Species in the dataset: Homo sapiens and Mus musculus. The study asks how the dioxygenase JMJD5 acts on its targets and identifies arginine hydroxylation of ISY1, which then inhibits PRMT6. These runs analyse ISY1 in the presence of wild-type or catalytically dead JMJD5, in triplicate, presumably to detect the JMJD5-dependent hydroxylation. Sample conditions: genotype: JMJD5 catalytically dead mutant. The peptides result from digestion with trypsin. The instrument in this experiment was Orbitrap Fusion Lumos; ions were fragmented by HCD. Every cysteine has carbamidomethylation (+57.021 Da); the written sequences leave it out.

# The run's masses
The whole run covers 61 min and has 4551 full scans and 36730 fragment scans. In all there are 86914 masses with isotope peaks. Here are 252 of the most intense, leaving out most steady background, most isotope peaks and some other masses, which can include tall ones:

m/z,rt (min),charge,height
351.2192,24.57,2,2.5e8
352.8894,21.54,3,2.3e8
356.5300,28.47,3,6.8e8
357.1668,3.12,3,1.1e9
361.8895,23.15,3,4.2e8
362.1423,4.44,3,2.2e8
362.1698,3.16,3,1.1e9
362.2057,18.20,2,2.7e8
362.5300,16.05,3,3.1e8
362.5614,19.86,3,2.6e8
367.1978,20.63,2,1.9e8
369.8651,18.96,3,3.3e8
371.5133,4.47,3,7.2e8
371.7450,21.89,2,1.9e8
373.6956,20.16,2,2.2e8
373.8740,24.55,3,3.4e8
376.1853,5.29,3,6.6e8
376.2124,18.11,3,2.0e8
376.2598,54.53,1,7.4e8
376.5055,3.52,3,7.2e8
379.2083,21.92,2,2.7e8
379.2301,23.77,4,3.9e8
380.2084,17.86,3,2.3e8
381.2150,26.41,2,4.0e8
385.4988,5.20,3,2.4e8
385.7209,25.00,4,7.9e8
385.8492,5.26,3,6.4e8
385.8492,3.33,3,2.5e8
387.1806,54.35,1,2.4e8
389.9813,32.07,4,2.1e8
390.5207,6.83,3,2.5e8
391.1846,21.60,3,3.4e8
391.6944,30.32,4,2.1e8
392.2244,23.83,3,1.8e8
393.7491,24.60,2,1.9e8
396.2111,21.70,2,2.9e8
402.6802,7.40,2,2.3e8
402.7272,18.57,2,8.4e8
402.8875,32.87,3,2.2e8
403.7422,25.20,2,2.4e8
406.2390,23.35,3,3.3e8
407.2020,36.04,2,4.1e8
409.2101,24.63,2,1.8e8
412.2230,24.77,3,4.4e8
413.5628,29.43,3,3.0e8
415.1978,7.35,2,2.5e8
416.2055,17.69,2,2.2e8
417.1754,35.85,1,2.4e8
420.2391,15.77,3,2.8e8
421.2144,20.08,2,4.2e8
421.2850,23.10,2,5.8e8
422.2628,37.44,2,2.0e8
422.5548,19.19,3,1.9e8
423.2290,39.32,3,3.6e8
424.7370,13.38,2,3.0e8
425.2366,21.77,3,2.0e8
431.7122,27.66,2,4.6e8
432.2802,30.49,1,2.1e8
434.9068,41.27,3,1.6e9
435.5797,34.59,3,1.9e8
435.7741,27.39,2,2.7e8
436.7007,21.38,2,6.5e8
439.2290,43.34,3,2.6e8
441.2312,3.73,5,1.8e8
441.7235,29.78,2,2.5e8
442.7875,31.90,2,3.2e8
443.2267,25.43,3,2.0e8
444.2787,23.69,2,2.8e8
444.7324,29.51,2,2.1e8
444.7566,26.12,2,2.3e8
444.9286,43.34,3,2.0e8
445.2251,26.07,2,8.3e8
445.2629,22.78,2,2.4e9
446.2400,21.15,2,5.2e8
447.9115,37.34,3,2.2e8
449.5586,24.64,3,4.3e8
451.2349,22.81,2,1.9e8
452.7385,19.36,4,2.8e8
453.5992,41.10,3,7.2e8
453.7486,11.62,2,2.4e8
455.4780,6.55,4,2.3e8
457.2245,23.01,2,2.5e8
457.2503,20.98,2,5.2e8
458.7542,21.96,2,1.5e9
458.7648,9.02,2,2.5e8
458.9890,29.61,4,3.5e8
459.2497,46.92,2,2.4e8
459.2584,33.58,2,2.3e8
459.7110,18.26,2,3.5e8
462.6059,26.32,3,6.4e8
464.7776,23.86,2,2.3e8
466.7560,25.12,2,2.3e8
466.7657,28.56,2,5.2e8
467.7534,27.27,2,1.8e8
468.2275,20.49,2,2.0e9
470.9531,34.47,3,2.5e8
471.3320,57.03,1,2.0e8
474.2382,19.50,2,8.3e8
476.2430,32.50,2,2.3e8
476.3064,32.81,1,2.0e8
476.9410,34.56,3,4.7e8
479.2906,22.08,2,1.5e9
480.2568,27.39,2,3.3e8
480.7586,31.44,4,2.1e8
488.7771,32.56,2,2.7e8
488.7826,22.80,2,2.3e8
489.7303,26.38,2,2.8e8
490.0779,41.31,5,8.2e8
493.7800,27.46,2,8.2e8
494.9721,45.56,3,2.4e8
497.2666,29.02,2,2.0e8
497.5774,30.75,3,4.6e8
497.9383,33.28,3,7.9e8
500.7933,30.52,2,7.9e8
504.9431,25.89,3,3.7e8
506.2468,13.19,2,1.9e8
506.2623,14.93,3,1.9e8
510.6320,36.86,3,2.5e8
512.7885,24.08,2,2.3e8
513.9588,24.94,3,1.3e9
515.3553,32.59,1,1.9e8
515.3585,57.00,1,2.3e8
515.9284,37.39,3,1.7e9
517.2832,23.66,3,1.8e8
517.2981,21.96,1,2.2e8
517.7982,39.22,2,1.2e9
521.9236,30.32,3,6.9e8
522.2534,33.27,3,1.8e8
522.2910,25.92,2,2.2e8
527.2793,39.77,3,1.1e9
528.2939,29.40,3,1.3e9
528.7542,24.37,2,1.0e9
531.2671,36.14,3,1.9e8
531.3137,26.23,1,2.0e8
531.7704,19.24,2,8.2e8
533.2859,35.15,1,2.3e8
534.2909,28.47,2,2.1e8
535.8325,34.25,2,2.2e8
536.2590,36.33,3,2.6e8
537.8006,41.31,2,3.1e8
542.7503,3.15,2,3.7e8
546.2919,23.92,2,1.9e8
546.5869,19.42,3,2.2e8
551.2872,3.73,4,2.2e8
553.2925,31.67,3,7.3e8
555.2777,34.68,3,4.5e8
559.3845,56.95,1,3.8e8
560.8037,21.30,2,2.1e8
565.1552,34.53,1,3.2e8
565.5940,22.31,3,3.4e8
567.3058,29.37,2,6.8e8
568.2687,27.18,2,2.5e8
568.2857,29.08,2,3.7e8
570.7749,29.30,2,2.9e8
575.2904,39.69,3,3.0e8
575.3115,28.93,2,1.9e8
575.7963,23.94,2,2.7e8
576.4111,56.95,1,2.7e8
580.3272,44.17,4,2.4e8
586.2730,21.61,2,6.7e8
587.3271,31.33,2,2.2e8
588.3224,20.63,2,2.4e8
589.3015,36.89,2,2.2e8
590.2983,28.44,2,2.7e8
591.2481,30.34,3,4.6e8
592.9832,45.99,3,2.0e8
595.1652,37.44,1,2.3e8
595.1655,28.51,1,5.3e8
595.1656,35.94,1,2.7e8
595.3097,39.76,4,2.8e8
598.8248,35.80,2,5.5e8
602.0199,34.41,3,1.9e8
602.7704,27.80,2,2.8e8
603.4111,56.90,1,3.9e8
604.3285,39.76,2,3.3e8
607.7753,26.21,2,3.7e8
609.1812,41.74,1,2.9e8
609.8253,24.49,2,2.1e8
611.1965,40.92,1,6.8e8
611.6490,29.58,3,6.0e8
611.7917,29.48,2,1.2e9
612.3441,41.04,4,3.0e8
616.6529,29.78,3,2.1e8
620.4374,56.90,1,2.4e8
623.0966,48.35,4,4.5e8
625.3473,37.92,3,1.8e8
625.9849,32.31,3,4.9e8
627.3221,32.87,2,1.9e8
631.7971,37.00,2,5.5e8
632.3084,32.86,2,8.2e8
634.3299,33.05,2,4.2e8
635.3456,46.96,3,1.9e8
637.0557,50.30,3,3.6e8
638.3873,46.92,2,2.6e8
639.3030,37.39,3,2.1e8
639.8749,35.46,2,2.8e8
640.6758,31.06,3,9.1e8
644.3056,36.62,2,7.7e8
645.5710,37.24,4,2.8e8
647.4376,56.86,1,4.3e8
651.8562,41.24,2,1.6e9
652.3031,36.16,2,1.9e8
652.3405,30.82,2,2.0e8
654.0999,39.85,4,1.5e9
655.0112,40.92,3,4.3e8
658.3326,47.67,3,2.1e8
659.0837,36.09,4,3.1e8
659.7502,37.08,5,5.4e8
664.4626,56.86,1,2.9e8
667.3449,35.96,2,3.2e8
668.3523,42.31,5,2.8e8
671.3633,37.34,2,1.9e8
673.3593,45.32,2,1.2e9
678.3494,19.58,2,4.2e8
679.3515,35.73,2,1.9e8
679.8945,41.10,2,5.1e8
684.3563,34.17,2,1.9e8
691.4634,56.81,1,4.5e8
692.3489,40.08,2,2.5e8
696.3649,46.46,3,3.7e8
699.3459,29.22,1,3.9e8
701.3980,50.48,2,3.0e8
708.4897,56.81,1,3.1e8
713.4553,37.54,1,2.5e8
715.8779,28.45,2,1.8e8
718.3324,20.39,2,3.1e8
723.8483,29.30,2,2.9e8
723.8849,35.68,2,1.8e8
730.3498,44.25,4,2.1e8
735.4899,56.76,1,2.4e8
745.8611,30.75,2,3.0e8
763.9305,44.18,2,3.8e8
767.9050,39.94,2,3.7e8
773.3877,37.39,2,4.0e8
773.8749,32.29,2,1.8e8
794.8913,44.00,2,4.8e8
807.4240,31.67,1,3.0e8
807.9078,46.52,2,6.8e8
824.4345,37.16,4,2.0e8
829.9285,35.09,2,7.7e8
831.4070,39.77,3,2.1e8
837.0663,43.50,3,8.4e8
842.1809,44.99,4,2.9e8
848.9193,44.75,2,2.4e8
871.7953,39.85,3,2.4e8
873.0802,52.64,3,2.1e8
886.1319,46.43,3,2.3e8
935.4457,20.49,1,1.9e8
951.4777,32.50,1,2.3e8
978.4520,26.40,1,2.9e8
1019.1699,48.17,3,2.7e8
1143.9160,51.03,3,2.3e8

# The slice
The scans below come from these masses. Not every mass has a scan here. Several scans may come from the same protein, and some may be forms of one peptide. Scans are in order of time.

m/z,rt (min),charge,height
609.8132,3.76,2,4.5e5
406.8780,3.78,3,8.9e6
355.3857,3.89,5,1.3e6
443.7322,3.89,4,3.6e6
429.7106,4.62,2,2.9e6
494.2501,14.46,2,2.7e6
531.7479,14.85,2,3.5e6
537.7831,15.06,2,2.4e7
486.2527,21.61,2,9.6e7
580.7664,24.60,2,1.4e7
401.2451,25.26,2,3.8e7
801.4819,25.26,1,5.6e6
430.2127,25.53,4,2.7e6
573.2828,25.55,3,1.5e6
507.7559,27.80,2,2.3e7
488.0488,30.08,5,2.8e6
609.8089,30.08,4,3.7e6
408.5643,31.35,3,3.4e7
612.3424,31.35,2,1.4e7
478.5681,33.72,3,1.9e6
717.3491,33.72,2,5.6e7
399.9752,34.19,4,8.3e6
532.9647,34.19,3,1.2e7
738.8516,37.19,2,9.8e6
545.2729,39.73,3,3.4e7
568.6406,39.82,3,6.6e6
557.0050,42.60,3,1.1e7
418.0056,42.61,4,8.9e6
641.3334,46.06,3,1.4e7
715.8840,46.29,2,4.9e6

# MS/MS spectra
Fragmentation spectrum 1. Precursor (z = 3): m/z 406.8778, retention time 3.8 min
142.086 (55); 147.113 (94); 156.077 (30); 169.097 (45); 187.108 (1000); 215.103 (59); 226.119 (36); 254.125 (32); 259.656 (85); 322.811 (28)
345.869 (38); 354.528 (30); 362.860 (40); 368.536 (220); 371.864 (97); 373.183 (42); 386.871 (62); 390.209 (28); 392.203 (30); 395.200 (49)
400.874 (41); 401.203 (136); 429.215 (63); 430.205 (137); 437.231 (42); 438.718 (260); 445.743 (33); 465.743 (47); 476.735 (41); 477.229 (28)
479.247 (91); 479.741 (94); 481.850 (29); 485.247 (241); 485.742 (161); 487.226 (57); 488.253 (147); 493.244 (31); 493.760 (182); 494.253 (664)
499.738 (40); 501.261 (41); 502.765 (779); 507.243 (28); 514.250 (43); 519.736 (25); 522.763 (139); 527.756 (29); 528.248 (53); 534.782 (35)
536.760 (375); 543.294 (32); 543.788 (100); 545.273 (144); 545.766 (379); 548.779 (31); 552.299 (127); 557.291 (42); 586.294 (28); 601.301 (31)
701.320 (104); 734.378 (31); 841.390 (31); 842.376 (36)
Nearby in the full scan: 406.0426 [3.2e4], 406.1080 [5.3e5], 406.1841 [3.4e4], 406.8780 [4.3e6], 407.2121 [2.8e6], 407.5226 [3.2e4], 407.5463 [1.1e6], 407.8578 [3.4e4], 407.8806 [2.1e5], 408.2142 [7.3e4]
Marked peaks:
y1 +K 147.113
y4(2+) +RTN 259.656
y6 +TD 734.378
y7(2+) +R 445.743
y8(2+) +N 502.765
y9(2+) +V 552.299
y9(3+) 368.536
b2 +DV 215.103
b4 +NR 485.247
b5 +T 586.294
b6 +D 701.320
b7(2+) +R 429.215
b8(2+) +T 479.741
b9(2+) +N 536.760
y7-NH3(2+) 437.231
y8-H2O(2+) 493.760
y8-NH3(2+) 494.253
y9-H2O(2+) 543.294
y9-NH3(2+) 543.788
b9-H2O(2+) 527.756
b9-NH3(2+) 528.248
a2 187.108
parent-H2O(3+) 400.874
parent-NH3(3+) 401.203
RTD internal 373.183
NRTD internal 487.226
Match: DVNRTDRTNK, 0.99
Source protein: TBC1 domain family member 15 (TBC1D15, Q8TC07)

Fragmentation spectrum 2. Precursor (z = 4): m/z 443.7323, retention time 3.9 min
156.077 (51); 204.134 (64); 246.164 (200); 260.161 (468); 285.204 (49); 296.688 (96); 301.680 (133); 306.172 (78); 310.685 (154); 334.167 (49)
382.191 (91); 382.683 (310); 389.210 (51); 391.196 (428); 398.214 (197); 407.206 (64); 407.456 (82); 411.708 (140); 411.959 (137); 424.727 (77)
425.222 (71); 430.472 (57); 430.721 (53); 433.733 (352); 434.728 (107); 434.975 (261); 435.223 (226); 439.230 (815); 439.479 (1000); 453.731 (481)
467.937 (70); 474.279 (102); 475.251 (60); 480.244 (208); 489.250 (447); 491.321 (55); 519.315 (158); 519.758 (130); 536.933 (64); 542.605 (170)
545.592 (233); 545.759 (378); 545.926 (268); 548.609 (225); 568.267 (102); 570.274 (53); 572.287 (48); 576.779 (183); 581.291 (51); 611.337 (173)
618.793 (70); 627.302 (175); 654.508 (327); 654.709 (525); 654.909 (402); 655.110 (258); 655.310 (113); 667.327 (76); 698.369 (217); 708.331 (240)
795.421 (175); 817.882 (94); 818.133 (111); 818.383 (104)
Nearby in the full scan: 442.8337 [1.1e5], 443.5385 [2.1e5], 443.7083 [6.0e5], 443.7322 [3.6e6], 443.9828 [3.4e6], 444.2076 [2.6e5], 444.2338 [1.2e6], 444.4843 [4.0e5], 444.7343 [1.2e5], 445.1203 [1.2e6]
Marked peaks:
y2 +GK 204.134
y4 +RN 474.279
y5 +H 611.337
y5(2+) 306.172
y6 +S 698.369
y7 +P 795.421
y7(2+) 398.214
y8(2+) +A 433.733
y10(2+) +GD 519.758
y11(2+) +N 576.779
y12(2+) +T 627.302
b2 +RK 285.204
b4 +PH 519.315
b4(2+) 260.161
b5(2+) +T 310.685
b8(2+) +NGD 453.731
b9(2+) +A 489.250
b11(2+) +PS 581.291
b15(3+) 542.605
y7-H2O(2+) 389.210
y8-H2O(2+) 424.727
y8-NH3(2+) 425.222
y11-NH3(2+) 568.267
y12-NH3(2+) 618.793
b5-H2O(2+) 301.680
b9-H2O(2+) 480.244
b11-H2O(2+) 572.287
a4 491.321
parent-H2O(4+) 439.230
parent-NH3(4+) 439.479
Match: RKPHTNGDAPSHRNGK, 0.99
Source protein: TBC1 domain family member 15 (TBC1D15, Q8TC07)

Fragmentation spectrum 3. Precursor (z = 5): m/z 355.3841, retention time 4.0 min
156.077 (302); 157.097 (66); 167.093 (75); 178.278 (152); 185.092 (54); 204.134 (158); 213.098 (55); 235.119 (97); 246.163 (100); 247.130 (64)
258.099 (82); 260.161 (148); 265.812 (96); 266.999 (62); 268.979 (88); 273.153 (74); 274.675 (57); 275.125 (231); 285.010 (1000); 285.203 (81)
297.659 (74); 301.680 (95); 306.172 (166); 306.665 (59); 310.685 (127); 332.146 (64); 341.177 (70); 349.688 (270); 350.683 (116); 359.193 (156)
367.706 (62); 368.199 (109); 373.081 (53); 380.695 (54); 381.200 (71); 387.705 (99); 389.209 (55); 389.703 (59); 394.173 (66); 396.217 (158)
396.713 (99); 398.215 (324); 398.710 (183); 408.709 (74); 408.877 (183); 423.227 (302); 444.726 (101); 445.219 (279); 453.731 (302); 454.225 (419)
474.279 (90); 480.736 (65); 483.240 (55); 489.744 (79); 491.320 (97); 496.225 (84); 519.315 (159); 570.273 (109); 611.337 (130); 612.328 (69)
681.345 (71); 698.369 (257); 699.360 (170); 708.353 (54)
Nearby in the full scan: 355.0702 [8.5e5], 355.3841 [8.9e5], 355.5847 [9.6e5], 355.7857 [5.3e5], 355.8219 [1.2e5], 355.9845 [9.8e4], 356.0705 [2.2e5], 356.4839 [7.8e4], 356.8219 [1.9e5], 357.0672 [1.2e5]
Compared with scan 2, the neutral mass is about 0.98 Da heavier. Recurring here: that scan's b4(2+), b5(2+), y2, y4, y5, y5(2+), y6 and y7(2+). Shifted by that mass, divided by the ion's charge: that scan's b8(2+) to 454.225, b9(2+) to 489.744.
Marked peaks:
y2 +GK 204.134
y4 +RN 474.279
y5 +H 611.337
y5(2+) 306.172
y6 +S 698.369
y6(2+) 349.688
y7(2+) +P 398.215
y7(3+) 265.812
b2 +RK 285.203
b4 +PH 519.315
b4(2+) 260.161
b5(2+) +T 310.685
b6(2+) +N(+0.98) 368.199
b7(2+) +G 396.713
b8(2+) +D 454.225
b9(2+) +A 489.744
y5-NH3(2+) 297.659
y6-NH3 681.345
y6-NH3(2+) 341.177
y7-H2O(2+) 389.209
y7-NH3(2+) 389.703
b5-H2O(2+) 301.680
b6-H2O(2+) 359.193
b7-H2O(2+) 387.705
b8-H2O(2+) 445.219
b9-H2O(2+) 480.736
a4 491.320
PS-CO internal 157.097
PS internal 185.092
PH internal 235.119
SHR internal 381.200
Match: RKPHTN(+0.98)GDAPSHRNGK, 0.80
Source protein: TBC1 domain family member 15 (TBC1D15, Q8TC07), if the peptide is right

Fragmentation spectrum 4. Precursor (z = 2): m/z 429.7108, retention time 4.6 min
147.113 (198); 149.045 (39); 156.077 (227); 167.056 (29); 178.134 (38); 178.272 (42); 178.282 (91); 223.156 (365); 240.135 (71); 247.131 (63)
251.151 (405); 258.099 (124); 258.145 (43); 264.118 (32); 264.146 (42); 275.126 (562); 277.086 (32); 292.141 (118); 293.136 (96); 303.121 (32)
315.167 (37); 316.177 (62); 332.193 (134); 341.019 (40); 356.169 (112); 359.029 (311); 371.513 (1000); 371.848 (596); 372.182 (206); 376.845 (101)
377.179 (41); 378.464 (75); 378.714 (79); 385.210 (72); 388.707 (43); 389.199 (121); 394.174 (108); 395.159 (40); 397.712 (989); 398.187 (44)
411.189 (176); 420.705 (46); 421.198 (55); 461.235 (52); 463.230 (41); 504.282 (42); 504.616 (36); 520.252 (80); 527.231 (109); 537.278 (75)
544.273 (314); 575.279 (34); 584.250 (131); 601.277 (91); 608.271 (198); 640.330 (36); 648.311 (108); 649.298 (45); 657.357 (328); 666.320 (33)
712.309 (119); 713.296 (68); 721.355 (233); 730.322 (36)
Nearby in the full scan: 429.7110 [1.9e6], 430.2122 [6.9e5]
Marked peaks:
y1 +K 147.113
y3 +GQ 332.193
y4 +E 461.235
y5 +M(+15.99) 608.271
y6 +L 721.355
b2 +HL 251.151
b3 +M(+15.99) 398.187
b4 +E 527.231
b4(2+) 264.118
b5 +G 584.250
b6 +Q 712.309
y2-NH3 258.145
y3-NH3 315.167
y5-CH4SO 544.273
y6-CH4SO 657.357
b4-CH4SO 463.230
b5-CH4SO 520.252
b6-CH4SO 648.311
a2 223.156
parent-CH4SO(2+) 397.712
parent-H2O(2+) 420.705
parent-NH3(2+) 421.198
Match: HLM(+15.99)EGQK, 0.99
Source protein: Transcriptional regulator Kaiso (ZBTB33, Q86T24)

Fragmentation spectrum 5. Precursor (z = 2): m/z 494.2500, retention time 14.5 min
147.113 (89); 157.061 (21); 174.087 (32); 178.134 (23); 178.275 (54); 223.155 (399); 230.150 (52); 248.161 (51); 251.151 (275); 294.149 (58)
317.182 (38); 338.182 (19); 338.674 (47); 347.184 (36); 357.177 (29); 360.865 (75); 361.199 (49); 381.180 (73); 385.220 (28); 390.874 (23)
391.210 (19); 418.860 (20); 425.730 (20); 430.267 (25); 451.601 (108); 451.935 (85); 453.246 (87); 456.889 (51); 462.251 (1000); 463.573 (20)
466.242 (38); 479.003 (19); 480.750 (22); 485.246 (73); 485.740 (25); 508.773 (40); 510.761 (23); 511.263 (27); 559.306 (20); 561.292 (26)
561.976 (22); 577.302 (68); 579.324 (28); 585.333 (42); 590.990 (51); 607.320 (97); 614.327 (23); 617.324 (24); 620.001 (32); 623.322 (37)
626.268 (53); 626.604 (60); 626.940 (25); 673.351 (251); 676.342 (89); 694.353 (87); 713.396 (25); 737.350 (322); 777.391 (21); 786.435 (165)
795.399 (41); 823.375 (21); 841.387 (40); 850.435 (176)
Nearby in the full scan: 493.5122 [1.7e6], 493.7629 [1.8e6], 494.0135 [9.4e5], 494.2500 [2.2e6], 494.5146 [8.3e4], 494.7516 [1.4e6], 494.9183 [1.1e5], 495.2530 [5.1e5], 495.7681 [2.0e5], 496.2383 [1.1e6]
Marked peaks:
y1 +K 147.113
y2 +M(+15.99) 294.149
y3 +S 381.180
y6 +NEL 737.350
y7 +I 850.435
b2 +HI 251.151
b5 +NEL 607.320
b6 +S 694.353
b7 +M(+15.99) 841.387
y2-CH4SO 230.150
y3-CH4SO 317.182
y4-CH4SO 430.267
y5-CH4SO 559.306
y6-CH4SO 673.351
y7-CH4SO 786.435
b3-H2O 347.184
b6-H2O 676.342
b6-H2O(2+) 338.674
b7-CH4SO 777.391
b7-H2O 823.375
a2 223.155
a5 579.324
parent-CH4SO(2+) 462.251
parent-H2O(2+) 485.246
parent-NH3(2+) 485.740
INE internal 357.177
Match: HINELSM(+15.99)K, 0.99
Source protein: TBC1 domain family member 15 (TBC1D15, Q8TC07)

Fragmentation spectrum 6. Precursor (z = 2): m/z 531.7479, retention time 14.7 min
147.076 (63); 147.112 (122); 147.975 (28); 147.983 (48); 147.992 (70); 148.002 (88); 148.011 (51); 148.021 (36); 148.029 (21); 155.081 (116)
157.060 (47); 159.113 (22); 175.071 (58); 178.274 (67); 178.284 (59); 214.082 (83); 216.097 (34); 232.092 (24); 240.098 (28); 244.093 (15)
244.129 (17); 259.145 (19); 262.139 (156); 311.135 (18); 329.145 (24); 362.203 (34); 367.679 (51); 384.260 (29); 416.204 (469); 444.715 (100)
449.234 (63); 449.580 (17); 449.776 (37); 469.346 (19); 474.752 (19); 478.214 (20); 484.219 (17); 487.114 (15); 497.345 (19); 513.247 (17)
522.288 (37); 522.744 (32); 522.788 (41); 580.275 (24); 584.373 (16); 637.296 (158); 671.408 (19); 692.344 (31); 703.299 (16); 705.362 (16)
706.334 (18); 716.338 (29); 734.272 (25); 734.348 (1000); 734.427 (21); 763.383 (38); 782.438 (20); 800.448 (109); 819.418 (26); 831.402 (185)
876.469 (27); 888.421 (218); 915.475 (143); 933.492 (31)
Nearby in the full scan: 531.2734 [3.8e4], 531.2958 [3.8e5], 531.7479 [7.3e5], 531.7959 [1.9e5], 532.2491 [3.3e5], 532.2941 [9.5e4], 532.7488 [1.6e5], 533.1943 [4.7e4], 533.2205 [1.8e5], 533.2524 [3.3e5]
Marked peaks:
y1 +K 147.112
y3 +SQ 362.203
y4 +S 449.234
y5 +M 580.275
y6 +G 637.296
y7 +P 734.348
y7(2+) 367.679
y8 +P 831.402
y8(2+) 416.204
y9 +G 888.421
y9(2+) 444.715
b2 +SS 175.071
b3 +G 232.092
b4 +P 329.145
y7-H2O 716.338
b2-H2O 157.060
b3-H2O 214.082
b4-H2O 311.135
a2 147.076
parent-H2O(2+) 522.744
GP internal 155.081
SQ internal 216.097
Match: SSGPPGMSSQK, 0.99
Source protein: Transcription factor 20 (TCF20, Q9UGU0)

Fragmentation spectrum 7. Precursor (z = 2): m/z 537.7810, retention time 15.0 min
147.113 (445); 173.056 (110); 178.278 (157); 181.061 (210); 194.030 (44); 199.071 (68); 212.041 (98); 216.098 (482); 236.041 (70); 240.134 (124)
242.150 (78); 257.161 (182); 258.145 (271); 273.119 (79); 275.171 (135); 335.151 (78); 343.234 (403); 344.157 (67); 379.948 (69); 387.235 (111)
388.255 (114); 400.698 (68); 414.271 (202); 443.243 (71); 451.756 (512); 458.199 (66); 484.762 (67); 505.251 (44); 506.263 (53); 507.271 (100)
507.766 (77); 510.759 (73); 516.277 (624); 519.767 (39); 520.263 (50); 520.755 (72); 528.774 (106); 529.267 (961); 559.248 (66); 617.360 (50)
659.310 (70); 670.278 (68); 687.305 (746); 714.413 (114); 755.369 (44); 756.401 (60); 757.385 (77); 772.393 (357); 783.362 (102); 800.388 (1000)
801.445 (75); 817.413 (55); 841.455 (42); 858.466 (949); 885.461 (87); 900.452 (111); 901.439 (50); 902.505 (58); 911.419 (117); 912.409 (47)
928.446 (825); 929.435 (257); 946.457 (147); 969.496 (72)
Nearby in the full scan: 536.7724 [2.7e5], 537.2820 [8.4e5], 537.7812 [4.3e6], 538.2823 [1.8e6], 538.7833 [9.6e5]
Marked peaks:
y1 +K 147.113
y2 +Q 275.171
y3 +L 388.255
y5 +TQ 617.360
y6(2+) +R 387.235
y7 +E 902.505
y7(2+) 451.756
b1 +(+43.01)-E 173.056
b3 +ER 458.199
b4 +T 559.248
b5 +Q 687.305
b5(2+) 344.157
b6 +L 800.388
b6(2+) 400.698
b7 +Q 928.446
y2-H2O 257.161
y2-NH3 258.145
y7-NH3(2+) 443.243
b5-NH3 670.278
b5-H2O(2+) 335.151
b6-NH3 783.362
b7-NH3 911.419
a5 659.310
a6 772.393
a7 900.452
parent-H2O(2+) 528.774
parent-NH3(2+) 529.267
QL internal 242.150
Match: (+43.01)-EERTQLQK, 0.85
Source protein: TBC1 domain family member 15 (TBC1D15, Q8TC07)

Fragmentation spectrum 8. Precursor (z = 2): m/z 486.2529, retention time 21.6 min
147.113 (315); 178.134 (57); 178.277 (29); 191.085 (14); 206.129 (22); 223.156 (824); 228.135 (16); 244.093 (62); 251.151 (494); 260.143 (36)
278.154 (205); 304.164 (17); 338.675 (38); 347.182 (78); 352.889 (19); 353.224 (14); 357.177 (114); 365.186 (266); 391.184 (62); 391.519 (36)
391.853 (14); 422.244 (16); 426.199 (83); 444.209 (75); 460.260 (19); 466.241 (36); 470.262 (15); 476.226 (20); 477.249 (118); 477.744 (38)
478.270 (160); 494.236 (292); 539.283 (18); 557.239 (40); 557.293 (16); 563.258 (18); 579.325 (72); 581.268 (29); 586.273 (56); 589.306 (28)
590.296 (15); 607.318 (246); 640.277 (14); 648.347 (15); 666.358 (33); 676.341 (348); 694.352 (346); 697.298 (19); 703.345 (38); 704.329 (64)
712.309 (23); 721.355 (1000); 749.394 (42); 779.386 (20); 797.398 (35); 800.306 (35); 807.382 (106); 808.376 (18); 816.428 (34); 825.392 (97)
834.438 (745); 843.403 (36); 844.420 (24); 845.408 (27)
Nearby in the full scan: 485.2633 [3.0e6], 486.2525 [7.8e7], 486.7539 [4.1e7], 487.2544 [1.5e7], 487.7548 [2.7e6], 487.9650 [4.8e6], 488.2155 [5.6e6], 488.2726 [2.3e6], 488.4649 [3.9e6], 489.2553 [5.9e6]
Relative to scan 5, the neutral mass is about 15.99 Da lighter. The peaks in common include that scan's b2, b5, b6 and y1. Moved by the same mass: that scan's b7 to 825.392, y2 to 278.154, y6 to 721.355, y7 to 834.438.
Marked peaks:
y1 +K 147.113
y2 +M 278.154
y4 +LS 478.270
y6 +NE 721.355
y7 +I 834.438
b2 +HI 251.151
b4 +NE 494.236
b5 +L 607.318
b5(2+) 304.164
b6 +S 694.352
b7 +M 825.392
y2-H2O 260.143
y4-H2O 460.260
y6-H2O 703.345
y6-NH3 704.329
y7-H2O 816.428
b3-H2O 347.182
b4-H2O 476.226
b5-H2O 589.306
b5-NH3 590.296
b6-H2O 676.341
b6-H2O(2+) 338.675
b7-H2O 807.382
a2 223.156
a4 466.241
a5 579.325
a6 666.358
a7 797.398
parent-H2O(2+) 477.249
parent-NH3(2+) 477.744
IN internal 228.135
NE internal 244.093
INE internal 357.177
NELS internal 444.209
INEL internal 470.262
Match: HINELSMK, 0.99
Source protein: TBC1 domain family member 15 (TBC1D15, Q8TC07)

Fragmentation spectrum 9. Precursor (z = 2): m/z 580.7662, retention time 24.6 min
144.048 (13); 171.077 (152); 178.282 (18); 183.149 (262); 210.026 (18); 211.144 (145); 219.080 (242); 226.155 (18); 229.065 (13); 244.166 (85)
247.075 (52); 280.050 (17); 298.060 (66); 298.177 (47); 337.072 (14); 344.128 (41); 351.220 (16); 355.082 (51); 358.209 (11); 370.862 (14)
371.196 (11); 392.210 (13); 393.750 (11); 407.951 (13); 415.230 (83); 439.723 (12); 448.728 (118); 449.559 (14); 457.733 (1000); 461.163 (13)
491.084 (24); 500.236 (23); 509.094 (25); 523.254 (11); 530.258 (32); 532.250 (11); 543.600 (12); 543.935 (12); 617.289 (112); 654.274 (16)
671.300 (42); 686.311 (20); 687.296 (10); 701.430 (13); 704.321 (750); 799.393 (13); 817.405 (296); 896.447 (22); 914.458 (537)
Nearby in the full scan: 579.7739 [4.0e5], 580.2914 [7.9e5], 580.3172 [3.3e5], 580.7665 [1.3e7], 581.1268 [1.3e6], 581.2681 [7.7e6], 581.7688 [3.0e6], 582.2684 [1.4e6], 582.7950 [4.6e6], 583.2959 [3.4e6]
Marked peaks:
y2 +PK 244.166
y3 +N 358.209
y4 +G 415.230
y5 +D 530.258
y6 +S 617.289
y7 +S 704.321
y8 +L 817.405
y9 +P 914.458
y9(2+) 457.733
y10(2+) +M 523.254
b2 +DM 247.075
b3 +P 344.128
y2-H2O 226.155
y7-H2O 686.311
y7-NH3 687.296
y8-H2O 799.393
y9-H2O 896.447
y9-H2O(2+) 448.728
b2-H2O 229.065
a2 219.080
PL-CO internal 183.149
PL internal 211.144
PLS internal 298.177
PLSSD internal 500.236
Match: DMPLSSDGNPK, 0.99
Source protein: Transcription factor 20 (TCF20, Q9UGU0)

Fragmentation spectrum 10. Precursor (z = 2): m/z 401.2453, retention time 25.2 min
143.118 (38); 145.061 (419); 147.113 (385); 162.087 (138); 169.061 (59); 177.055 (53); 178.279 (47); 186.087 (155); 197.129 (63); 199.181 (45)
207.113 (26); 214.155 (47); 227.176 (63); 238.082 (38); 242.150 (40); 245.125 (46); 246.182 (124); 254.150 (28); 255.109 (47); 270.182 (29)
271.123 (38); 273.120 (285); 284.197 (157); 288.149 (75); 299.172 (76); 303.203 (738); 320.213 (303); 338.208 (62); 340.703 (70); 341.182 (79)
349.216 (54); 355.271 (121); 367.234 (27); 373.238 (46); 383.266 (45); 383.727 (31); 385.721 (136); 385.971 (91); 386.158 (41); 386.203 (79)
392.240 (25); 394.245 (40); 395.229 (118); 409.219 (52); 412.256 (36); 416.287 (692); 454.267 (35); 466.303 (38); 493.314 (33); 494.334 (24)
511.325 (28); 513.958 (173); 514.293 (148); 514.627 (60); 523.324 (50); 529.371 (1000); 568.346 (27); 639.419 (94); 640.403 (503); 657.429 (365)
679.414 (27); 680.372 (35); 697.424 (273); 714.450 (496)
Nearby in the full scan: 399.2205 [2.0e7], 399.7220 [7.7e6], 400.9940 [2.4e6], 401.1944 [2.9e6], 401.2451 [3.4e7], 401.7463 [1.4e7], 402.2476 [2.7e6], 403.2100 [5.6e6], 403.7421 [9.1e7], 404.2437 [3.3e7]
Marked peaks:
y1 +K 147.113
y2 +V 246.182
y3 +G 303.203
y4 +L 416.287
y5 +L 529.371
y6 +Q 657.429
y7 +G 714.450
b2 +SG 145.061
b3 +Q 273.120
b4 +L 386.203
y6-NH3 640.403
y7-NH3 697.424
y7-NH3(2+) 349.216
b3-H2O 255.109
a3 245.125
parent-H2O(2+) 392.240
GQ internal 186.087
LL-CO internal 199.181
QL-CO internal 214.155
LL internal 227.176
QL internal 242.150
LGV internal 270.182
LLG internal 284.197
GQL internal 299.172
LLGV internal 383.266
GQLL internal 412.256
Match: SGQLLGVK, 0.99
Source protein: Transcriptional regulator Kaiso (ZBTB33, Q86T24)

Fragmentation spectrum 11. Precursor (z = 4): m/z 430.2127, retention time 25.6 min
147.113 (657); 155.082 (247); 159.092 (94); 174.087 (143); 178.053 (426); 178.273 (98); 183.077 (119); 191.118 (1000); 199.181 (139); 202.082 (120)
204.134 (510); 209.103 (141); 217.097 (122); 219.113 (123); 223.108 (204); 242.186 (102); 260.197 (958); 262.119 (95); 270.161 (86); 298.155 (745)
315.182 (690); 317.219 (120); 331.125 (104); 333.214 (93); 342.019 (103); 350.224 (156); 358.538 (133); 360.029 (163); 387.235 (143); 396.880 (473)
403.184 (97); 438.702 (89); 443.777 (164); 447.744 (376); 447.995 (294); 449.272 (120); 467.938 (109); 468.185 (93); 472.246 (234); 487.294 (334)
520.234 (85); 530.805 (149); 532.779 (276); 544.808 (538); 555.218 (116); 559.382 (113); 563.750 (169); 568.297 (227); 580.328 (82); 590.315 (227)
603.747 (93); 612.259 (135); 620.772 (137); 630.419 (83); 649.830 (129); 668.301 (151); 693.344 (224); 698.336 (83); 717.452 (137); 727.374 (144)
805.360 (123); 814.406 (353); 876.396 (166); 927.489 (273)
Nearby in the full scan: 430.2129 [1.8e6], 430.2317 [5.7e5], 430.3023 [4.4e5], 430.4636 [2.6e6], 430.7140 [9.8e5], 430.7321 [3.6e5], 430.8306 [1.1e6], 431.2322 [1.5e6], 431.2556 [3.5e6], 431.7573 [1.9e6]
Marked peaks:
y1 +K 147.113
y2 +I 260.197
y5 +SQD 590.315
y6 +H 727.374
y7 +S 814.406
y8 +L 927.489
y9(2+) +H 532.779
y10(2+) +A 568.297
y11(2+) +Y 649.830
y12(2+) +S 693.344
b2 +AF 219.113
y2-H2O 242.186
a2 191.118
SQD internal 331.125
HSQD internal 468.185
Match: AFNSYAHLSHSQDIK, 0.99
Source protein: Transcription factor 20 (TCF20, Q9UGU0)

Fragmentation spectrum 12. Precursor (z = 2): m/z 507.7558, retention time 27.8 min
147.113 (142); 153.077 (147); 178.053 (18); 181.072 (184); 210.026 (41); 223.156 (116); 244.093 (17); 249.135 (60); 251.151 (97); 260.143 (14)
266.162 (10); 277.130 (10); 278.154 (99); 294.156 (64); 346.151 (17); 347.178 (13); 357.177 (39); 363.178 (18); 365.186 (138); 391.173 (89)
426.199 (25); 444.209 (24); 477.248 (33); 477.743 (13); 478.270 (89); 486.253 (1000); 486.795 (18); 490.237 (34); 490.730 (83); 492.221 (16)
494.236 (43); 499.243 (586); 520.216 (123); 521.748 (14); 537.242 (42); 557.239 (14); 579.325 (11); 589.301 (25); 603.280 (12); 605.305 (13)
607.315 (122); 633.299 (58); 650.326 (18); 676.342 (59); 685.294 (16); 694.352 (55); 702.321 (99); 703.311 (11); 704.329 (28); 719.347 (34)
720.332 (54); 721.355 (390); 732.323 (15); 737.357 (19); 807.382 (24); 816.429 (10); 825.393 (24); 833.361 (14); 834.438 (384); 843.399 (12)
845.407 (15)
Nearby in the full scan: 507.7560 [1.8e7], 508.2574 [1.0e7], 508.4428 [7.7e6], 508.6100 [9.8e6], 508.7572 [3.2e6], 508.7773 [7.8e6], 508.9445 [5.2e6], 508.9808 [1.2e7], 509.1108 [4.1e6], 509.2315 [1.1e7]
Against scan 8, the neutral mass is about 43.01 Da heavier. The peaks in common include scan 8's y1, y2, y4, y6 and y7. Shifted by that mass: scan 8's b2 to 294.156, b4 to 537.242, b5 to 650.326, b6 to 737.357.
Marked peaks:
y1 +K 147.113
y2 +M 278.154
y3 +S 365.186
y4 +L 478.270
y5 +E 607.315
y6 +N 721.355
y7 +I 834.438
b1 +(+43.01)-H 181.072
b2 +I 294.156
b4 +NE 537.242
b5 +L 650.326
b6 +S 737.357
y2-H2O 260.143
y3-H2O 347.178
y5-H2O 589.301
y6-NH3 704.329
y7-H2O 816.429
b3-NH3 391.173
b4-NH3 520.216
b5-NH3 633.299
b6-H2O 719.347
b6-NH3 720.332
a1 153.077
a2 266.162
parent-NH3(2+) 499.243
NE internal 244.093
INE internal 357.177
NELS internal 444.209
Match: (+43.01)-HINELSMK, 0.90
Source protein: TBC1 domain family member 15 (TBC1D15, Q8TC07)

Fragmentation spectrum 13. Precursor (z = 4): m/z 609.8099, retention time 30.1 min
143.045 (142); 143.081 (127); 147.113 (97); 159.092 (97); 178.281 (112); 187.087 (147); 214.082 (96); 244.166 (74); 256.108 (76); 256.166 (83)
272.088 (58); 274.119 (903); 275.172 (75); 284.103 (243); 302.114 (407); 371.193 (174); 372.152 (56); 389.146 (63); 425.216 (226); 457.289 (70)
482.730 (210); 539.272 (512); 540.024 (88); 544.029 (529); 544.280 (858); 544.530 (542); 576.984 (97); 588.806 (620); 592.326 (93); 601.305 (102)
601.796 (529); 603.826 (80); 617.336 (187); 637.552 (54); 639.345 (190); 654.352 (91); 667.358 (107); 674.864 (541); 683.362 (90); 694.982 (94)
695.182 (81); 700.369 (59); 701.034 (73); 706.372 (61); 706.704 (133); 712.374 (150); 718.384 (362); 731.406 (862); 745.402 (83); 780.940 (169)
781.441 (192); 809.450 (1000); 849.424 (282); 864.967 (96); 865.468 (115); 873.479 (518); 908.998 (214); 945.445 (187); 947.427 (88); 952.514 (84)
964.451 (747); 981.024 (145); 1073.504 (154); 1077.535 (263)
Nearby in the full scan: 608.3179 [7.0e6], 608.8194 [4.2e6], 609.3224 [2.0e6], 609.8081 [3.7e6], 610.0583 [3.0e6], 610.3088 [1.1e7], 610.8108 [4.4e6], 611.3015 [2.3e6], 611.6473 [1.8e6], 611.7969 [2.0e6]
Marked peaks:
y1 +K 147.113
y4 +GPR 457.289
y10(2+) 603.826
y11(2+) +A 639.345
y12(2+) +A 674.864
y13(2+) +I 731.406
y14(2+) +V 780.940
y15(2+) +G 809.450
y16(2+) +Q 873.479
y17(2+) +A 908.998
y18(2+) +S 952.514
y19(2+) +G 981.024
y19(3+) 654.352
y20(3+) +S 683.362
y21(3+) +S 712.374
b2 +DW 302.114
b3 +S 389.146
y16-NH3(2+) 864.967
b2-H2O 284.103
a2 274.119
AA internal 143.081
IAA internal 256.166
immonium W 159.092
y14(2+) M+1 781.441
y16-NH3(2+) M+1 865.468
Match: DWSSGSAQGVIAAAQHRQEGPRK, 0.99
Source protein: Transcription factor 20 (TCF20, Q9UGU0)

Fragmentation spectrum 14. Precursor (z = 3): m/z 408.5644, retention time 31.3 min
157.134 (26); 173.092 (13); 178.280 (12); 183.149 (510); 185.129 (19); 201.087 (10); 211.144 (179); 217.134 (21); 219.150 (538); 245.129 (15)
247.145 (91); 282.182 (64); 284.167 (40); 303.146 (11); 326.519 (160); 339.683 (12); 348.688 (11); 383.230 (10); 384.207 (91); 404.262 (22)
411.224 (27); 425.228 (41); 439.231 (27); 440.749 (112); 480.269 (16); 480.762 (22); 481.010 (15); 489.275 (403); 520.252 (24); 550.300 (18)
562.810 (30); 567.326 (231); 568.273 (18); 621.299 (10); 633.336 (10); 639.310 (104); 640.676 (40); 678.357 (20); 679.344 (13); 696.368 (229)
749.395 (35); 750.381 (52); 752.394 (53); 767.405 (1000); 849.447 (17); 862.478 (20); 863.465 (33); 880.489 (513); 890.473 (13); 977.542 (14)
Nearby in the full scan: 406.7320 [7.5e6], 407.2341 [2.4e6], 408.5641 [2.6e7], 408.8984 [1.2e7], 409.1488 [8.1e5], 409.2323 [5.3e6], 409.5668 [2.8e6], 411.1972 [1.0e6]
Marked peaks:
y3 +RTK 404.262
y4 +Y 567.326
y4(2+) 284.167
y5 +E 696.368
y5(2+) 348.688
y6 +A 767.405
y6(2+) 384.207
y7 +L 880.489
y7(2+) 440.749
y8 +P 977.542
y8(2+) 489.275
y8(3+) 326.519
y9(2+) +F 562.810
b2 +VF 247.145
y4-NH3 550.300
y5-H2O 678.357
y5-NH3 679.344
y5-H2O(2+) 339.683
y6-H2O 749.395
y6-NH3 750.381
y7-H2O 862.478
y7-NH3 863.465
y8-H2O(2+) 480.269
y8-NH3(2+) 480.762
a2 219.150
LA-CO internal 157.134
AE-CO internal 173.092
PL-CO internal 183.149
LA internal 185.129
AE internal 201.087
PL internal 211.144
FP-CO internal 217.134
FP internal 245.129
PLA internal 282.182
PLAE internal 411.224
AEYR internal 520.252
Match: VFPLAEYRTK, 0.99
Source protein: Transcriptional regulator Kaiso (ZBTB33, Q86T24)

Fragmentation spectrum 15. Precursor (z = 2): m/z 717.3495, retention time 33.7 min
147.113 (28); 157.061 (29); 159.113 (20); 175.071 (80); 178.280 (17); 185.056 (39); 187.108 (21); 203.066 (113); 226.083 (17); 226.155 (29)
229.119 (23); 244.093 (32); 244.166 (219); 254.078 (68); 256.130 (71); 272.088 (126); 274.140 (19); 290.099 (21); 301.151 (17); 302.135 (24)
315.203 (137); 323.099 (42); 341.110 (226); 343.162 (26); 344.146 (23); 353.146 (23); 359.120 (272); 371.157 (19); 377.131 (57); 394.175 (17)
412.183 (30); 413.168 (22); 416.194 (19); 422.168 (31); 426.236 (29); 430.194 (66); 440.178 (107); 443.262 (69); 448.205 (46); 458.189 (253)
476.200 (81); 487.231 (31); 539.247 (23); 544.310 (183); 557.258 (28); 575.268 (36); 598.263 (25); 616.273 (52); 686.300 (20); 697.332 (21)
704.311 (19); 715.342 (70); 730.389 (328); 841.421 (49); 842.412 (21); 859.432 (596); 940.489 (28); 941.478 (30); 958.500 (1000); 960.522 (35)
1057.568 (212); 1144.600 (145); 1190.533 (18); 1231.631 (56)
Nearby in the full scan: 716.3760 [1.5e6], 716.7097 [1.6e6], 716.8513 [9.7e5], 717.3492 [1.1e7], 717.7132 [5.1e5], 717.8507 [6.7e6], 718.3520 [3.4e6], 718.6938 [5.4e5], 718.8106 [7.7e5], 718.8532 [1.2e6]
Marked peaks:
y1 +K 147.113
y2 +P 244.166
y3 +A 315.203
y4 +Q 443.262
y5 +T 544.310
y6 +W 730.389
y7 +E 859.432
y8 +V 958.500
y9 +V 1057.568
y10 +S 1144.600
y11 +S 1231.631
b2 +DS 203.066
b3 +S 290.099
b4 +S 377.131
b5 +V 476.200
b6 +V 575.268
b7 +E 704.311
b11 1190.533
y2-H2O 226.155
y4-NH3 426.236
y7-H2O 841.421
y7-NH3 842.412
y8-H2O 940.489
y8-NH3 941.478
b2-H2O 185.056
b3-H2O 272.088
b4-H2O 359.120
b5-H2O 458.189
b6-H2O 557.258
b7-H2O 686.300
a2 175.071
a5 448.205
SV-CO internal 159.113
SV internal 187.108
VE internal 229.119
SSV-H2O internal 256.130
SSV internal 274.140
TQA internal 301.151
WTQ internal 416.194
WTQA internal 487.231
Match: DSSSVVEWTQAPK, 0.99
Source protein: TBC1 domain family member 15 (TBC1D15, Q8TC07)

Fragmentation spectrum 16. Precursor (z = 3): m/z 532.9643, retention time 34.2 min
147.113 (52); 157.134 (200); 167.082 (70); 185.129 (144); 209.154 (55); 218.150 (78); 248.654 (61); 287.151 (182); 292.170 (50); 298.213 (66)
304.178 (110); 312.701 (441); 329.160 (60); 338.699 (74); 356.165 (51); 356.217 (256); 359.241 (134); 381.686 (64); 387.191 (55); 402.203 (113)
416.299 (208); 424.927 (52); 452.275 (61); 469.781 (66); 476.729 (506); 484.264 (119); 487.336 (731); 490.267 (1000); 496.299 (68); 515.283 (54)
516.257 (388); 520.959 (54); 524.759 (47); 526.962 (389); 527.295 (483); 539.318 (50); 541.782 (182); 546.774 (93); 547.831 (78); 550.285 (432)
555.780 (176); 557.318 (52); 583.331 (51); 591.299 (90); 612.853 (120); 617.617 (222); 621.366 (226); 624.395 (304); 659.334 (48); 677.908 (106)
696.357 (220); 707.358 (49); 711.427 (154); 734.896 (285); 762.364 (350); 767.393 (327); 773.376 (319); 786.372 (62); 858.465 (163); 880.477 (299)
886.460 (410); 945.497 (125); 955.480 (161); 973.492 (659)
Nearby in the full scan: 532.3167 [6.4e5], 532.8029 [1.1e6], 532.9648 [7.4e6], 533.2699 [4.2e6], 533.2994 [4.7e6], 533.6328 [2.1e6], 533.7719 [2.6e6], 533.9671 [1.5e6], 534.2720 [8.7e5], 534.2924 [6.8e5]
Marked peaks:
y1 +K 147.113
y3 +LR 416.299
y4 +A 487.336
y5 +H 624.395
y5(2+) 312.701
y6 +S 711.427
y6(2+) 356.217
y9(2+) +GGL 469.781
y10(2+) +R 547.831
y11(2+) +F 621.366
y12(2+) +I 677.908
y12(3+) 452.275
b3 +(-17.03)-QMI 356.165
b5 +FR 659.334
b7 +GG 773.376
b7(2+) 387.191
b8 +L 886.460
b9 +S 973.492
b10(2+) +H 555.780
b11(2+) +A 591.299
y10-NH3(2+) 539.318
y11-NH3(2+) 612.853
b9-H2O 955.480
b10-H2O(2+) 546.774
a8 858.465
a9 945.497
parent-H2O(3+) 526.962
parent-NH3(3+) 527.295
AL-CO internal 157.134
AL internal 185.129
FR internal 304.178
Match: (-17.03)-QMIFRGGLSHALRK, 0.99
Source protein: TBC1 domain family member 15 (TBC1D15, Q8TC07)

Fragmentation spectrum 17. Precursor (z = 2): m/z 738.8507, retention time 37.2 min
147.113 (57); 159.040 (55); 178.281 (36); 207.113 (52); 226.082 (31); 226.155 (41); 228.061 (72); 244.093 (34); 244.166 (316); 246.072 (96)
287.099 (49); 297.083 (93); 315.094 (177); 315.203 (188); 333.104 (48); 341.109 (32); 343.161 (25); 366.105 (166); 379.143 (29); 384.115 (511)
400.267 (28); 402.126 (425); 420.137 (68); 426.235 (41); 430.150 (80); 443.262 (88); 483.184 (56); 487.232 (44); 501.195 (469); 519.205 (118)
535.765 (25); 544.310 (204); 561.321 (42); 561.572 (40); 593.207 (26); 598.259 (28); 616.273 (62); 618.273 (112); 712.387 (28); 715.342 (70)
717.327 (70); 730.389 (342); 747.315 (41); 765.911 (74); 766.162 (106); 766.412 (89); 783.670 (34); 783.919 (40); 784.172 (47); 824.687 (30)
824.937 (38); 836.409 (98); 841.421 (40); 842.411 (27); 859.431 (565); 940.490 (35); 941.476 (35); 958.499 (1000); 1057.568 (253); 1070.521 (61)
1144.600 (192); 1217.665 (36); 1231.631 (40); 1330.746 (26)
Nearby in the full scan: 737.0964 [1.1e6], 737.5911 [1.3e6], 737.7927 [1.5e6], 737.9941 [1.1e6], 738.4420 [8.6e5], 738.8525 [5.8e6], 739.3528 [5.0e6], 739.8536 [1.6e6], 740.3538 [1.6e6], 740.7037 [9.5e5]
Relative to scan 15, the neutral mass is about 43.00 Da heavier. Recurring here: scan 15's y4, y5, y6, y7, y8, y9, y10 and y11. Moved by the same mass: scan 15's b2 to 246.072, b3 to 333.104, b4 to 420.137, b5 to 519.205, b6 to 618.273.
Marked peaks:
y1 +K 147.113
y2 +P 244.166
y3 +A 315.203
y4 +Q 443.262
y5 +T 544.310
y6 +W 730.389
y7 +E 859.431
y8 +V 958.499
y9 +V 1057.568
y10 +S 1144.600
y11 +S 1231.631
b1 +(+43.01)-D 159.040
b2 +S 246.072
b3 +S 333.104
b4 +S 420.137
b5 +V 519.205
b6 +V 618.273
b7 +E 747.315
y2-H2O 226.155
y4-NH3 426.235
y7-H2O 841.421
y7-NH3 842.411
y8-H2O 940.490
y8-NH3 941.476
b2-H2O 228.061
b3-H2O 315.094
b4-H2O 402.126
b5-H2O 501.195
WTQA internal 487.232
Match: (+43.01)-DSSSVVEWTQAPK, 0.90
Source protein: TBC1 domain family member 15 (TBC1D15, Q8TC07)

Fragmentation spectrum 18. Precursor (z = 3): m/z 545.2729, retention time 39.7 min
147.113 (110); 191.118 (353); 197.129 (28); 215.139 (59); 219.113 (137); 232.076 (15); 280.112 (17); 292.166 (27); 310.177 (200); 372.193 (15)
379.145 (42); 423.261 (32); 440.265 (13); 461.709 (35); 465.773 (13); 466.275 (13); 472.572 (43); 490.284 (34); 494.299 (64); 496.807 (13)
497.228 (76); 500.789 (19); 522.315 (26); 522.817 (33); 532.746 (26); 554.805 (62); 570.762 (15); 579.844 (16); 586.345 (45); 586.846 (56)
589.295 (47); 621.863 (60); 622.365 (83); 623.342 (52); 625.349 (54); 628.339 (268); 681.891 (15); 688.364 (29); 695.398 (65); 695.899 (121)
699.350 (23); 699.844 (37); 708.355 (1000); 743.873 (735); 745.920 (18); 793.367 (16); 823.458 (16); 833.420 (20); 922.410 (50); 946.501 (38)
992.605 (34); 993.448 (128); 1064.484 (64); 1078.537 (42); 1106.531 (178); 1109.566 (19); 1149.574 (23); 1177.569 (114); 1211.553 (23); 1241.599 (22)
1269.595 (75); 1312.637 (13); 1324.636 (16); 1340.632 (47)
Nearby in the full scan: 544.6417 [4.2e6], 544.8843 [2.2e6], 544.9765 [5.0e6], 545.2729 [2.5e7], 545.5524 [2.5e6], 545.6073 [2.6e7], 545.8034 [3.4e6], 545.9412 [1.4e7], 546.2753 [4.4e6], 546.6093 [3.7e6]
Marked peaks:
y1 +K 147.113
y2 +Y 310.177
y3 +L 423.261
y4 +A 494.299
y5 +E 623.342
y7 +TV 823.458
y8(2+) +R 490.284
y9(2+) +E 554.805
y10(2+) +F 628.339
y11(2+) +C 708.355
y11(3+) 472.572
y12(2+) +A 743.873
b2 +FA 219.113
b3 +C 379.145
b9(2+) 570.762
b10 +A 1211.553
b11 +L 1324.636
y2-H2O 292.166
y11-H2O(2+) 699.350
y11-NH3(2+) 699.844
a2 191.118
AC internal 232.076
Match: FACFERTVEALYK, 0.99
Source protein: Solute carrier family 25 member 3 (SLC25A3, Q00325)

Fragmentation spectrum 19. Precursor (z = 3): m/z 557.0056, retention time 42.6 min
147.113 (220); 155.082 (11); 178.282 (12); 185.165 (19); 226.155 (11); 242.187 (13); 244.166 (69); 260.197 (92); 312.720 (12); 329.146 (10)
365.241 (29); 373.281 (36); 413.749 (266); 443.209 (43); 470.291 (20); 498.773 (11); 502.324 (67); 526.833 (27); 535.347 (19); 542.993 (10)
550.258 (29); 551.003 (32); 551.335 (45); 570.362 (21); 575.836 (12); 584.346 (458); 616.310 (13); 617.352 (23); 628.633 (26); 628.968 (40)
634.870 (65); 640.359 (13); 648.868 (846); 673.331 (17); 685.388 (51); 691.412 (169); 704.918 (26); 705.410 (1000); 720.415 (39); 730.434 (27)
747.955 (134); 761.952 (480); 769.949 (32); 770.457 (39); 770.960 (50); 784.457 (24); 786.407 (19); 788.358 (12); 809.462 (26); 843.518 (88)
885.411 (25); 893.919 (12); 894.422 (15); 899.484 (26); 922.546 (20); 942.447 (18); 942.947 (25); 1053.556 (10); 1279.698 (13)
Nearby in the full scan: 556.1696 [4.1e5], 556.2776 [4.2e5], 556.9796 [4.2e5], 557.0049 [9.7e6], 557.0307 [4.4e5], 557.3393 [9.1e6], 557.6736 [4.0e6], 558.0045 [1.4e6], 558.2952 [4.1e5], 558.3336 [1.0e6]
Marked peaks:
y1 +K 147.113
y2 +I 260.197
y3 +L 373.281
y4 +E 502.324
y5 +D 617.352
y6 +L 730.434
y7 +L 843.518
b5(2+) 312.720
b7(2+) +SD 413.749
b8(2+) +L 470.291
b9(2+) +L 526.833
b10(2+) +D 584.346
b11(2+) +E 648.868
b12(2+) +L 705.410
b13(2+) +I 761.952
y2-H2O 242.187
y12-NH3(2+) 720.415
y13-NH3(2+) 769.949
b4-NH3(2+) 226.155
b7-NH3 809.462
b8-NH3 922.546
b10-NH3(2+) 575.836
b11-NH3 1279.698
b11-NH3(2+) 640.359
a2 185.165
parent-H2O(3+) 551.003
parent-NH3(3+) 551.335
y13-NH3(2+) M+1 770.457
y13-NH3(2+) M+2 770.960
Match: IVRVRSDLLDELIK, 0.99
Source protein: Transcriptional regulator Kaiso (ZBTB33, Q86T24)

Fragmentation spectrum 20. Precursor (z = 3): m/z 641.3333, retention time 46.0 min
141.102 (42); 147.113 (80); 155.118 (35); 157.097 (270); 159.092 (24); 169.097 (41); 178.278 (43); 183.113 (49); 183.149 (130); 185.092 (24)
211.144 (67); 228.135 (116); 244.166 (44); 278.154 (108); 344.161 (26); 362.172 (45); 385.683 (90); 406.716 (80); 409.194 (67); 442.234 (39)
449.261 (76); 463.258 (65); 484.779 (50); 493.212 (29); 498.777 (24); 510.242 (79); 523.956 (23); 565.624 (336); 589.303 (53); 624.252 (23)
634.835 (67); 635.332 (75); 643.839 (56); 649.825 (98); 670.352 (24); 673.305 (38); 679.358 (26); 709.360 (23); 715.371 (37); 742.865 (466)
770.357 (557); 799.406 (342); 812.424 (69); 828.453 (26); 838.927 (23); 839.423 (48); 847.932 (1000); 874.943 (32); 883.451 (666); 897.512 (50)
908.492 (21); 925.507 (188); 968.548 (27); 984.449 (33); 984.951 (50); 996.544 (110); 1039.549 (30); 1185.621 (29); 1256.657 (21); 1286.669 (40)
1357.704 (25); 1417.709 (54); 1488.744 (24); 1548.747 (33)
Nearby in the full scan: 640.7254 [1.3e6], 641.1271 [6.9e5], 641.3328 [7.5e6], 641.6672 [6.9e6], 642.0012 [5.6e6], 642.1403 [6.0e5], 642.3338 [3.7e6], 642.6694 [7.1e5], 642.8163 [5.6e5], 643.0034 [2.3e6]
Marked peaks:
y1 +K 147.113
y2 +M 278.154
y3 +M 409.194
y4 +T 510.242
y5 +Y 673.305
y6 +P 770.357
y6(2+) 385.683
y10(2+) 649.825
y11(2+) +W 742.865
y12(2+) +L 799.406
y13(2+) +P 847.932
y13(3+) 565.624
y14(3+) +A 589.303
b2 +GV 157.097
b3 +A 228.135
b9 1039.549
y4-NH3 493.212
y13-H2O(2+) 838.927
y13-NH3(2+) 839.423
y14-NH3(2+) 874.943
parent-H2O(3+) 635.332
AP-CO internal 141.102
AP internal 169.097
PL-CO internal 183.149
PL internal 211.144
PYT-H2O internal 344.161
PYT internal 362.172
PYTMM internal 624.252
PLWMRQ internal 812.424
immonium W 159.092
Match: GVAPLWMRQIPYTMMK, 0.99
Source protein: Solute carrier family 25 member 3 (SLC25A3, Q00325)

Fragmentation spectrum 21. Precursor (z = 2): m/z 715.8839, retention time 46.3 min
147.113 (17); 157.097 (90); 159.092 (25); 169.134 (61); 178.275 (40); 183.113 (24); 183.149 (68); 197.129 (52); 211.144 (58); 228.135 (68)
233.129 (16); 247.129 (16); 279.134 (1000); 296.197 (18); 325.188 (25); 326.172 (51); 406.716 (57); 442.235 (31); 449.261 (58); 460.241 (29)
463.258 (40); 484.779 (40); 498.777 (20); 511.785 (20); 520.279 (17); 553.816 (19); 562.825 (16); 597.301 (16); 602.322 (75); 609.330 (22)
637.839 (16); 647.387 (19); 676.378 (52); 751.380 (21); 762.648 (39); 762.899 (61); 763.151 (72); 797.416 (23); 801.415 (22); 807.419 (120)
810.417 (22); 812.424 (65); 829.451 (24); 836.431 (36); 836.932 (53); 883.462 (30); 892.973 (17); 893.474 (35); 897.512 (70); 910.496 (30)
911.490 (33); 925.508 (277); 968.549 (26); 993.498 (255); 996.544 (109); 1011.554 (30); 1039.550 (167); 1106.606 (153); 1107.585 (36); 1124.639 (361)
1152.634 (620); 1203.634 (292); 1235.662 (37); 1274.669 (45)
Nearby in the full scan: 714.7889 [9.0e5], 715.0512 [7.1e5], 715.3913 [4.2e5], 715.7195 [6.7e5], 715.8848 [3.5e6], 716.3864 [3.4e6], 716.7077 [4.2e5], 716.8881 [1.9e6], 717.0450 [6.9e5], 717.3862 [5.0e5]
Relative to scan 20, the neutral mass is about 491.22 Da lighter. The peaks in common include that scan's b2, b3 and b9. Shifted by that mass, divided by the ion's charge: scan 20's y6 to 279.134 (y2 here), y13(2+) to 602.322 (y9(2+) here).
Marked peaks:
y2 +PY 279.134
y4 +QI 520.279
y5 +R 676.378
y6 +M 807.419
y7 +W 993.498
y9 +PL 1203.634
y9(2+) 602.322
y10 +A 1274.669
y10(2+) 637.839
b2 +GV 157.097
b3 +A 228.135
b4 +P 325.188
b8 911.490
b9 +Q 1039.550
b10 +I 1152.634
b8-H2O 893.474
a9 1011.554
a10 1124.639
PL-CO internal 183.149
PL internal 211.144
PLWMRQ internal 812.424
immonium W 159.092
Match: GVAPLWMRQIPY, 0.99
Source protein: Solute carrier family 25 member 3 (SLC25A3, Q00325)

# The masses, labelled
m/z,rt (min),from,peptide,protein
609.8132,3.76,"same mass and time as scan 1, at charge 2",DVNRTDRTNK,TBC1D15
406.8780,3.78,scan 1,DVNRTDRTNK,TBC1D15
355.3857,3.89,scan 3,RKPHTN(+0.98)GDAPSHRNGK (uncertain),"TBC1D15, if the peptide is right"
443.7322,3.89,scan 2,RKPHTNGDAPSHRNGK,TBC1D15
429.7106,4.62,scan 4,HLM(+15.99)EGQK,ZBTB33
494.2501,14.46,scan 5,HINELSM(+15.99)K,TBC1D15
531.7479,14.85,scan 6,SSGPPGMSSQK,TCF20
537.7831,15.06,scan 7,(+43.01)-EERTQLQK,TBC1D15
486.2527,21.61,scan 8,HINELSMK,TBC1D15
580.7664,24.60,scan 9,DMPLSSDGNPK,TCF20
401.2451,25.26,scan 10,SGQLLGVK,ZBTB33
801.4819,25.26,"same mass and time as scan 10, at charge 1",SGQLLGVK,ZBTB33
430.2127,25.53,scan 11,AFNSYAHLSHSQDIK,TCF20
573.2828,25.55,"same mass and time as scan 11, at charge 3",AFNSYAHLSHSQDIK,TCF20
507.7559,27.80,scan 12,(+43.01)-HINELSMK,TBC1D15
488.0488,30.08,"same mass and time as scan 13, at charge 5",DWSSGSAQGVIAAAQHRQEGPRK,TCF20
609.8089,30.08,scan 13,DWSSGSAQGVIAAAQHRQEGPRK,TCF20
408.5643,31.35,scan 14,VFPLAEYRTK,ZBTB33
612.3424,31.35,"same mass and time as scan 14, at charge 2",VFPLAEYRTK,ZBTB33
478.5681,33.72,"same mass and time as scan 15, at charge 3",DSSSVVEWTQAPK,TBC1D15
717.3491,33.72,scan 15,DSSSVVEWTQAPK,TBC1D15
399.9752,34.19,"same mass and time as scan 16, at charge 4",(-17.03)-QMIFRGGLSHALRK,TBC1D15
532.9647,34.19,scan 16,(-17.03)-QMIFRGGLSHALRK,TBC1D15
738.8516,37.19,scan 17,(+43.01)-DSSSVVEWTQAPK,TBC1D15
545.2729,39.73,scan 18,FACFERTVEALYK,SLC25A3
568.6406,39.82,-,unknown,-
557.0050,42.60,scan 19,IVRVRSDLLDELIK,ZBTB33
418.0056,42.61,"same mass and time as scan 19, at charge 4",IVRVRSDLLDELIK,ZBTB33
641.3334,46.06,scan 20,GVAPLWMRQIPYTMMK,SLC25A3
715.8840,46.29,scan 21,GVAPLWMRQIPY,SLC25A3

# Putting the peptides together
- Scans 1, 2, 5, 7, 8, 12, 15, 16 and 17: 6 peptides of TBC1 domain family member 15 (TBC1D15, Q8TC07). These scans cover residues 69-81, 108-123, 340-353, 370-377, 414-423 and 590-597 of its 691 residues. Scan 3 may belong here too.
- Scans 4, 10, 14 and 19: 4 peptides of Transcriptional regulator Kaiso (ZBTB33, Q86T24). These scans cover residues 90-111, 408-414 and 530-539 of its 672 residues.
- Scans 6, 9, 11 and 13: 4 peptides of Transcription factor 20 (TCF20, Q9UGU0). These scans cover residues 588-598, 1099-1121, 1200-1210 and 1295-1309 of its 1960 residues.
- Scans 18, 20 and 21: 3 peptides of Solute carrier family 25 member 3 (SLC25A3, Q00325). These scans cover residues 219-247 of its 362 residues.